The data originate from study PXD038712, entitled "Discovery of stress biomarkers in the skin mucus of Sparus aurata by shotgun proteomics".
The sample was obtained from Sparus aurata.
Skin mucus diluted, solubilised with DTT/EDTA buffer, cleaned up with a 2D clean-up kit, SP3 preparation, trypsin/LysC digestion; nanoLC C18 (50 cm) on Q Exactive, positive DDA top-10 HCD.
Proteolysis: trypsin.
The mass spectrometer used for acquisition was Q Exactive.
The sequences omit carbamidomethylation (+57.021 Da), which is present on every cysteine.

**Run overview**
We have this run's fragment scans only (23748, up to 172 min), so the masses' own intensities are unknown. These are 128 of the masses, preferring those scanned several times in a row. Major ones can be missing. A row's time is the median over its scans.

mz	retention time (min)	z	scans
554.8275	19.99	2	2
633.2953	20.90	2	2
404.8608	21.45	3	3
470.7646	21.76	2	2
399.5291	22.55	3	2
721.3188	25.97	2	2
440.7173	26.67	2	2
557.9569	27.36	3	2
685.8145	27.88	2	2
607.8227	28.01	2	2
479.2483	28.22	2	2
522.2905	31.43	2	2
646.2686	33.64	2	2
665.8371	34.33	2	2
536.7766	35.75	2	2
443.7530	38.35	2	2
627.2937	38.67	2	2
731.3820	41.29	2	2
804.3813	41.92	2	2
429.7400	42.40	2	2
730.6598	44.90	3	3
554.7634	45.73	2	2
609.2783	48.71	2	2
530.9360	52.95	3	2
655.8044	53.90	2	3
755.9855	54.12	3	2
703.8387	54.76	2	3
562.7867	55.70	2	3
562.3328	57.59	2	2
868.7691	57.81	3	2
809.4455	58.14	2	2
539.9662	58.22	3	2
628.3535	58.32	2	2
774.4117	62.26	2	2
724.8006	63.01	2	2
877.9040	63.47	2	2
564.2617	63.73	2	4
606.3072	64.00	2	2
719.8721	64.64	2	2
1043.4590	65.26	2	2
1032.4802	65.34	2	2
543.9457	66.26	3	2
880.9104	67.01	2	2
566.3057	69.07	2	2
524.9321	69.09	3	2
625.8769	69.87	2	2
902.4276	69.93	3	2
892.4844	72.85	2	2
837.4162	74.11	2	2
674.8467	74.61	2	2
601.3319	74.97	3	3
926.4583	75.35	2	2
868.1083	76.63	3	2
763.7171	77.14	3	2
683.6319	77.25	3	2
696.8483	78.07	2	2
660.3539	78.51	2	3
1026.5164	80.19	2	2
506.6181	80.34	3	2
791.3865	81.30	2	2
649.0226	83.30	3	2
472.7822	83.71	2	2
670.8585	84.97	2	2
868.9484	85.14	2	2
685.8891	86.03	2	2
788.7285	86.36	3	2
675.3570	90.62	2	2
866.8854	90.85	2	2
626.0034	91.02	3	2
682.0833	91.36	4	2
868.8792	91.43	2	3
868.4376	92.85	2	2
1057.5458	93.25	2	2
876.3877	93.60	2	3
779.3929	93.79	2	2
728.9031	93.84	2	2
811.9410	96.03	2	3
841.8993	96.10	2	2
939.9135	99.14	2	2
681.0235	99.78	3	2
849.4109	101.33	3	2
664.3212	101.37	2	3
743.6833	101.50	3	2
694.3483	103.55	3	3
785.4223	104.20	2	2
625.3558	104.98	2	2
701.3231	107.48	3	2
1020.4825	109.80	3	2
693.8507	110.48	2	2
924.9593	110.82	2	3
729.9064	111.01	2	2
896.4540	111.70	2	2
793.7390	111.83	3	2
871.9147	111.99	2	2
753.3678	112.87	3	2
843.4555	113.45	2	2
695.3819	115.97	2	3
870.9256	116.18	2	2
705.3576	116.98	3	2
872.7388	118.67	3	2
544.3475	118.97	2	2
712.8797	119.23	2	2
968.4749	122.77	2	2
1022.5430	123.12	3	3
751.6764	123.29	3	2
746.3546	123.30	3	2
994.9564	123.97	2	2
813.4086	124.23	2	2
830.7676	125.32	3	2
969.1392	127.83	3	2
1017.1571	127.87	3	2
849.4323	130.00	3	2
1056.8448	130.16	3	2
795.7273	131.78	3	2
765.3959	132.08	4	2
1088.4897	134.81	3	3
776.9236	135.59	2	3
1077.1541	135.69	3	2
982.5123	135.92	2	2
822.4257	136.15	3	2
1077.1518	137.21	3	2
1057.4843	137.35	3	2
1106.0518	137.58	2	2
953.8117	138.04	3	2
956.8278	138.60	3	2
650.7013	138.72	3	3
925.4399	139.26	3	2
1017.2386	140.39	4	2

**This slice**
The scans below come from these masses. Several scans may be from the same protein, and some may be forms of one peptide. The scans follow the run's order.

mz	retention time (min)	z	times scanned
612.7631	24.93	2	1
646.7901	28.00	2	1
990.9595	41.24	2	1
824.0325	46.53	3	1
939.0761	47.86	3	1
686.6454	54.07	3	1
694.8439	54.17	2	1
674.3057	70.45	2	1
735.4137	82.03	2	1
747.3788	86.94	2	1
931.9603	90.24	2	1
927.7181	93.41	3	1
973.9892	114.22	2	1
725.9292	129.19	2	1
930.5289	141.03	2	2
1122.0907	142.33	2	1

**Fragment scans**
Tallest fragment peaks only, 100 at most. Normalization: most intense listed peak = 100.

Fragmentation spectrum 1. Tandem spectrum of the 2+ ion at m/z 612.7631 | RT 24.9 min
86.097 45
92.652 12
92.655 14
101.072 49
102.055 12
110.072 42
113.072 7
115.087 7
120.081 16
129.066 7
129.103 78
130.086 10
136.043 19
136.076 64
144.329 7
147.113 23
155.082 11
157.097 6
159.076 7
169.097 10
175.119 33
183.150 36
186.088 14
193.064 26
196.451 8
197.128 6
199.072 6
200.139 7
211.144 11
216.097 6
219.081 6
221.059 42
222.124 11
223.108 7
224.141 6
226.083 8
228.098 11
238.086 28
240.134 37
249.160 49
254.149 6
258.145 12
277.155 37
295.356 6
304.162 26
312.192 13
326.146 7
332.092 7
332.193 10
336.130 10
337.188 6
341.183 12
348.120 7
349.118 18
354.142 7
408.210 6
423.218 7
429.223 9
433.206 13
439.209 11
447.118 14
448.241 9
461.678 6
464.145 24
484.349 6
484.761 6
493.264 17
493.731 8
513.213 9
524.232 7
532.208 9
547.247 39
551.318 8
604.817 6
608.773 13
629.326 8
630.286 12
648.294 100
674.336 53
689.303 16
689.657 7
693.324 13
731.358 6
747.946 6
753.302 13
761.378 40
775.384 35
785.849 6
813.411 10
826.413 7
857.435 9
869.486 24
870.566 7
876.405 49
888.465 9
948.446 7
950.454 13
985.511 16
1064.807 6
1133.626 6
What each peak is: no assignments
Suggested sequence: none found

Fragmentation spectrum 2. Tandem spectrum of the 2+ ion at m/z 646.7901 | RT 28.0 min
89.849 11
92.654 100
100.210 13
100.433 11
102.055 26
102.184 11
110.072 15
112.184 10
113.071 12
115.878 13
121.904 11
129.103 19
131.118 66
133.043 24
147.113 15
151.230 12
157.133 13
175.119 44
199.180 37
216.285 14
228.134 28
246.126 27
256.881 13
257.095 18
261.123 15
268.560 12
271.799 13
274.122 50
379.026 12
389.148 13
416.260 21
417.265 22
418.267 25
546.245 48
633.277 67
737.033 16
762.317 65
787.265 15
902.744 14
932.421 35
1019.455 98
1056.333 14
What each peak is:
102.055 imm. E
133.043 imm. C(cam)
175.119 y1
246.126 a2
274.122 b2
546.245 y4
633.277 y5
762.317 y6
932.421 y8
1019.455 y9
Suggested sequence: LCSGLESPNCR (confidence 99%)
Source protein: NACHT domain-containing protein (A0A671XAQ4)

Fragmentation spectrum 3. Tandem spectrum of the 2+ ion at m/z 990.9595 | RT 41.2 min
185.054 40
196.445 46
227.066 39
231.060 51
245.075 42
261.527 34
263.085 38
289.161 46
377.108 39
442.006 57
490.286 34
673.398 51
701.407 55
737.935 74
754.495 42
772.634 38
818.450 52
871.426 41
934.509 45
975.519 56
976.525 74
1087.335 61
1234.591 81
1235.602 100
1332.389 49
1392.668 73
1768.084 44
What each peak is:
289.161 y2
673.398 y6
975.519 y10
1234.591 y13
1235.602 y13 isotope
1392.668 y15
Suggested sequence: VTEGSDGTGSDGTGSGTLLNR (confidence 90%)
Source protein: a variant or close relative of NACHT domain-containing protein (A0A671XAQ4)

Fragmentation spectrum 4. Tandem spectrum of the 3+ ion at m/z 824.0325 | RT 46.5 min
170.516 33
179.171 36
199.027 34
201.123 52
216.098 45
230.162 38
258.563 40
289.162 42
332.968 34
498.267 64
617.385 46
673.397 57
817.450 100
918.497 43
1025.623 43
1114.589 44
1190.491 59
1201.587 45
What each peak is:
201.123 b2
216.098 internal GTG
289.162 y2
673.397 y6
817.450 y8
918.497 y9
Suggested sequence: VTEGSDGTGSDGTGSDETGSGTLLNR (confidence 60%)
Source protein: a variant or close relative of NACHT domain-containing protein (A0A671XAQ4), if the peptide is right

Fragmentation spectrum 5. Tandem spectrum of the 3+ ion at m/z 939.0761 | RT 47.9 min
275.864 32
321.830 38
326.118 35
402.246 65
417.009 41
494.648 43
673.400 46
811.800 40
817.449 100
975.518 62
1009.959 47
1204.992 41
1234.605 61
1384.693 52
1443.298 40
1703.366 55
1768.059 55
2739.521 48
What each peak is:
402.246 y3
673.400 y6
817.449 y8
975.518 y10
1234.605 y13
Suggested sequence: VTEGSDGTGSDGTGSDGTGSDGTGSGTLLNR (confidence 60%)
Source protein: a variant or close relative of NACHT domain-containing protein (A0A671XAQ4), if the peptide is right

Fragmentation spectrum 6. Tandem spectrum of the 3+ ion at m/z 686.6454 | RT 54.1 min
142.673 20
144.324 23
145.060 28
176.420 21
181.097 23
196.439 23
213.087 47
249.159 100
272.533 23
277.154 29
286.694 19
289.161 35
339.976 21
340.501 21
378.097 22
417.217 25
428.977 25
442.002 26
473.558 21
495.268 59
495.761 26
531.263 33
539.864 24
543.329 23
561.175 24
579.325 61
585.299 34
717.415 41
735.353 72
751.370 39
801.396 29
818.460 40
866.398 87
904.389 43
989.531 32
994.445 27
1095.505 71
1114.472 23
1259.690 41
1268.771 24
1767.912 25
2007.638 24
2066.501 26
What each peak is:
145.060 b2
289.161 y3
417.217 y4
531.263 y5
735.353 y7
904.389 b10
Suggested sequence: SGGGGGRPYDFDRGFNQGGR at M+1 (confidence 90%)
Source protein: Heterogeneous nuclear ribonucleoprotein A1b (HNRNPA1L2, A0A671X7L2)

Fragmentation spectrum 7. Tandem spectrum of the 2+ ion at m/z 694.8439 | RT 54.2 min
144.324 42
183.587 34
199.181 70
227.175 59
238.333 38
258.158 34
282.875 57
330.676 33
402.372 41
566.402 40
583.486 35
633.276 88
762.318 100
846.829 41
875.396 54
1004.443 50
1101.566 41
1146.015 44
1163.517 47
What each peak is:
199.181 a2
227.175 b2
633.276 y5
762.318 y6
875.396 y7
1004.443 y8
Suggested sequence: LLSAELESPNCR (confidence 90%)
Source protein: a variant or close relative of NACHT domain-containing protein (A0A671XAQ4)

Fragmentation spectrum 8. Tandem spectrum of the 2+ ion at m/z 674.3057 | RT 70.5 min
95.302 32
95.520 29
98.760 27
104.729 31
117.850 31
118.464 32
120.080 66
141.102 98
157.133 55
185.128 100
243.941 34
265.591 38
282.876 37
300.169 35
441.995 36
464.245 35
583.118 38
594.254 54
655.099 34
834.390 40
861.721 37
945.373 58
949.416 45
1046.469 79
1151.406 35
What each peak is:
120.080 imm. F
157.133 a2
185.128 b2
594.254 y5
945.373 y8
Suggested sequence: IAAFGYMECSAK (confidence 90%)
Source protein: a variant or close relative of Ras homolog gene family, member Aa (LOC115584850, A0A671US83)

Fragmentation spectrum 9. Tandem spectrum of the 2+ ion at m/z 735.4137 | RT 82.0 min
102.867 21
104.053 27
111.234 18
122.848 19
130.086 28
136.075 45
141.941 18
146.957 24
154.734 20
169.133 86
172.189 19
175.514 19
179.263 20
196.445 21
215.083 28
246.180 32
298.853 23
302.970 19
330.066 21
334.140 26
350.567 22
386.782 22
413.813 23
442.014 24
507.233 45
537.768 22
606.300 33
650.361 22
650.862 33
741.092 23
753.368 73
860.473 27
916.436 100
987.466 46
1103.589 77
What each peak is:
130.086 y1-NH3
246.180 y2
650.361 y13 2+
650.862 y13 2+ isotope
860.473 y8
1103.589 y11
Suggested sequence: VAPVGSVDTAVLDVK (confidence 90%)
Source protein: Multivesicular body subunit 12A (mvb12a, A0A671WEV6)

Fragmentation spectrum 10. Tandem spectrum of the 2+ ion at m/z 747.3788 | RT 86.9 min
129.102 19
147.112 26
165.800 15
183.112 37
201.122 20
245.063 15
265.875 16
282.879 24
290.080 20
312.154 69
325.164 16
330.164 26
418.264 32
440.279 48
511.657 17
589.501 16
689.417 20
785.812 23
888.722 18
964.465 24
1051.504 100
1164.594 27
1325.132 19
What each peak is:
129.102 y1-H2O
147.112 y1
183.112 b2-H2O
201.122 b2
312.154 b3-H2O
330.164 b3
418.264 y4
689.417 y7
964.465 y9
1051.504 y10
1164.594 y11
Suggested sequence: LSEISCDSLASALK (confidence 99%)
Source protein: a variant or close relative of NACHT domain-containing protein (A0A671XAQ4)

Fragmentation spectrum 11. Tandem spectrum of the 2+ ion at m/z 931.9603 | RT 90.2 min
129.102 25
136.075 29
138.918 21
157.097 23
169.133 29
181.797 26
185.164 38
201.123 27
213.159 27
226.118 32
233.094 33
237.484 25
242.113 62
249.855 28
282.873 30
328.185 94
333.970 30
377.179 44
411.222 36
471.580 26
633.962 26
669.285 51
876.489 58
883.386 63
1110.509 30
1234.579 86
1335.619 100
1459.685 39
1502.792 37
What each peak is:
129.102 y1-H2O
185.164 a2
213.159 b2
328.185 b3
669.285 y6
883.386 y8
1110.509 y10
1335.619 y12
Suggested sequence: LVDLSPQNLVDCSSTSK (confidence 90%)
Source protein: a variant or close relative of Cathepsin S (CTSS, A0A671VI60)

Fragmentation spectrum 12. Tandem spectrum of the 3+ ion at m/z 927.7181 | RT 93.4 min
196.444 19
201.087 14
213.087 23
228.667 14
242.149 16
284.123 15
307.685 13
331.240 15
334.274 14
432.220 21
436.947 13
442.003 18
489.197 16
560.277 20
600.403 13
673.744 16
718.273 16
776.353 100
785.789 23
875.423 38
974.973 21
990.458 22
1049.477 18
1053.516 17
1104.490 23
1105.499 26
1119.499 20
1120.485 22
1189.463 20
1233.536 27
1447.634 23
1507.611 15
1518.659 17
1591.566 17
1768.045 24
What each peak is:
242.149 b3
432.220 y3
489.197 internal PDFE
560.277 y4
776.353 y6
875.423 y7
1104.490 y9
1105.499 y9 isotope
1189.463 b11
1233.536 y10
Suggested sequence: VAAEGDDWETDPDFENDVSEQEQR (confidence 90%)
Source protein: Hematopoietic cell-specific Lyn substrate 1 (hcls1, A0A671W328)

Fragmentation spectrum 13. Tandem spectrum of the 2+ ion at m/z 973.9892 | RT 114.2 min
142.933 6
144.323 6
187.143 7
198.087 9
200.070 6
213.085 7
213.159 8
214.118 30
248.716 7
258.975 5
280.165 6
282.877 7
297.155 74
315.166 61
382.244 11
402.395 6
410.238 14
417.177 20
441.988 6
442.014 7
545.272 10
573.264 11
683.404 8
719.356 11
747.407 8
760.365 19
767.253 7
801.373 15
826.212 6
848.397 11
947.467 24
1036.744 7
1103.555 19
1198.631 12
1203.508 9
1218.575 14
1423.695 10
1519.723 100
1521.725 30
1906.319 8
What each peak is:
214.118 b2
297.155 b3-H2O
315.166 b3
410.238 b4-H2O
417.177 internal PGFD
573.264 internal PGFDGV
719.356 y7
760.365 y15 2+
848.397 y8
947.467 y9
1103.555 y11
1218.575 y12
1519.723 y15
Suggested sequence: VNTIPGFDGVVETADDAVK (confidence 90%)
Source protein: Propionyl-CoA carboxylase alpha chain, mitochondrial (PCCA, A0A671W3Z5)

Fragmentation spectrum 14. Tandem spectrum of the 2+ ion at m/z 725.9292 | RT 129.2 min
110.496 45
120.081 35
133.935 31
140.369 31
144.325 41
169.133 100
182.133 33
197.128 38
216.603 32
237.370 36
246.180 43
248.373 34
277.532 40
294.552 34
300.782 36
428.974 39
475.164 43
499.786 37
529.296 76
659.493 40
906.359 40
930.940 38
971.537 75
What each peak is: no assignments
Suggested sequence: none found

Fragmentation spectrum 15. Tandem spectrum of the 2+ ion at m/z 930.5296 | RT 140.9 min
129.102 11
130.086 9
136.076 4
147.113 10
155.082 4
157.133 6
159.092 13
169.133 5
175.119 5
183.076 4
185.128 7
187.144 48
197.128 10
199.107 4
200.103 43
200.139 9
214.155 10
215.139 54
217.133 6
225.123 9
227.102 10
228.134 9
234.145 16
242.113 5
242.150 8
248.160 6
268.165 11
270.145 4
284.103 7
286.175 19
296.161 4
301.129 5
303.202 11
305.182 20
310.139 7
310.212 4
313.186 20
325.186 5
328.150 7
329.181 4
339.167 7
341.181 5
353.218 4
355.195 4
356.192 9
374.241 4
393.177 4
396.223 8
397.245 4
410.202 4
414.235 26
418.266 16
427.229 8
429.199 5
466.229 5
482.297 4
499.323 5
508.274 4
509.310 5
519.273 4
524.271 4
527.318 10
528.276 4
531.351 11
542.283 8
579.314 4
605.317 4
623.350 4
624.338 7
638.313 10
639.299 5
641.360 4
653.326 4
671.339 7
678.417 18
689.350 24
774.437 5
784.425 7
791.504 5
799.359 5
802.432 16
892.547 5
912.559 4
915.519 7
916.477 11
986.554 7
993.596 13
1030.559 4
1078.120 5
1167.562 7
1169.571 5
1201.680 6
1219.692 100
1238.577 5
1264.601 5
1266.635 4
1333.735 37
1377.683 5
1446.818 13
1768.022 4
What each peak is:
129.102 y1-H2O
130.086 y1-NH3
147.113 y1
157.133 internal LA-CO
185.128 internal LA
187.144 a2
197.128 b2-H2O
199.107 internal PE-CO
200.103 internal AQ
200.139 internal LN-CO
214.155 internal QL-CO
215.139 b2
227.102 internal PE
228.134 internal LN
234.145 y2
242.150 internal QL
268.165 b3-H2O
286.175 b3
305.182 y3
310.139 internal PET-H2O
313.186 internal LAQ
325.186 internal LNP
328.150 internal PET
356.192 internal QLN
374.241 internal LFI
396.223 b4-H2O
414.235 b4
418.266 y4
427.229 internal AQLN
429.199 internal PETT
499.323 a5
509.310 b5-H2O
527.318 b5
531.351 y5
542.283 internal PETTL
623.350 b6-H2O
624.338 b6-NH3
641.360 b6
678.417 y6
689.350 internal PETTLF
791.504 y7
892.547 y8
993.596 y9
1201.680 y11-H2O
1219.692 y11
1333.735 y12
1446.818 y13
Suggested sequence: TLAQLNPETTLFIIASK (confidence 99%)
Source protein: Glucose-6-phosphate isomerase (GPI, A0A671TGH4)

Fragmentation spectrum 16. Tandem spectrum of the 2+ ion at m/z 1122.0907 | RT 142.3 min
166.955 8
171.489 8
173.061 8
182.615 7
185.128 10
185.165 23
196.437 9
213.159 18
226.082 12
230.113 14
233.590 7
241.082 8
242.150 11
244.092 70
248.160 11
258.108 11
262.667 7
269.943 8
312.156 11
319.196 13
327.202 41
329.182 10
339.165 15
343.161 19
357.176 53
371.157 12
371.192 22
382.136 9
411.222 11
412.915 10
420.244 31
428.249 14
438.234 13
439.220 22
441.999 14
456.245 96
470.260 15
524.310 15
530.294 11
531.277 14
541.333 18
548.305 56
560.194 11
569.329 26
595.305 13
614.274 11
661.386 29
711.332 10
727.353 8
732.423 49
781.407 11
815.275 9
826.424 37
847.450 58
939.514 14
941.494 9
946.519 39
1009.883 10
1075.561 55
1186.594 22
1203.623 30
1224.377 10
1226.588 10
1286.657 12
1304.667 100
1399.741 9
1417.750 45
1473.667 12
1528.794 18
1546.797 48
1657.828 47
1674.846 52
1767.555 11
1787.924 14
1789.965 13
What each peak is:
185.128 internal AI
185.165 a2
213.159 b2
226.082 internal NE-H2O
230.113 internal TQ
242.150 internal IQ
244.092 internal NE
248.160 y2
258.108 internal QE
319.196 y3
327.202 b3
339.165 internal NEI-H2O
343.161 internal VNE
357.176 internal NEI
371.192 internal EIQ
420.244 y4
428.249 a4
438.234 b4-H2O
439.220 b4-NH3
456.245 b4
530.294 y5-H2O
531.277 y5-NH3
541.333 a5
548.305 y5
569.329 b5
661.386 y6
732.423 y7
826.424 b7
847.450 y8
939.514 b8
946.519 y9
1075.561 y10
1186.594 y11-NH3
1203.623 y11
1286.657 y12-H2O
1304.667 y12
1399.741 y13-H2O
1417.750 y13
1528.794 y14-H2O
1546.797 y14
1657.828 y15-NH3
1674.846 y15
1787.924 y16
Suggested sequence: LVNEIQELTQEVDAIQTATK (confidence 99%)
Source protein: Dynactin 2 (p50) (DCTN2, A0A671Y654)

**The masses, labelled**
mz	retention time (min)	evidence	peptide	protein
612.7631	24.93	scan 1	not assigned	-
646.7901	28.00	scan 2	LCSGLESPNCR	NACHT domain-containing protein (A0A671XAQ4)
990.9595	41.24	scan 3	VTEGSDGTGSDGTGSGTLLNR	a variant or close relative of NACHT domain-containing protein (A0A671XAQ4)
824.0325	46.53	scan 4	VTEGSDGTGSDGTGSDETGSGTLLNR (uncertain)	a variant or close relative of NACHT domain-containing protein (A0A671XAQ4), if the peptide is right
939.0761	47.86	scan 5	VTEGSDGTGSDGTGSDGTGSDGTGSGTLLNR (uncertain)	a variant or close relative of NACHT domain-containing protein (A0A671XAQ4), if the peptide is right
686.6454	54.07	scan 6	SGGGGGRPYDFDRGFNQGGR at M+1	HNRNPA1L2
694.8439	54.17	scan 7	LLSAELESPNCR	a variant or close relative of NACHT domain-containing protein (A0A671XAQ4)
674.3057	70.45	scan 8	IAAFGYMECSAK	a variant or close relative of Ras homolog gene family, member Aa (A0A671US83)
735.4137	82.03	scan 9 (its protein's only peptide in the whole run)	VAPVGSVDTAVLDVK	mvb12a (rests on one peptide)
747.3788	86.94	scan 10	LSEISCDSLASALK	a variant or close relative of NACHT domain-containing protein (A0A671XAQ4)
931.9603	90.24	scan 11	LVDLSPQNLVDCSSTSK	a variant or close relative of CTSS
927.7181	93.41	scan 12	VAAEGDDWETDPDFENDVSEQEQR	hcls1
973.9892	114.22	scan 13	VNTIPGFDGVVETADDAVK	PCCA
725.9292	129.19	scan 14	not assigned	-
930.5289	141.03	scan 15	TLAQLNPETTLFIIASK	GPI
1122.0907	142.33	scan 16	LVNEIQELTQEVDAIQTATK	DCTN2

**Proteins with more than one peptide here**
- Scans 2, 3, 7 and 10: 4 peptides of NACHT domain-containing protein (A0A671XAQ4) or of its close relatives. Scans 4 and 5 may belong here too.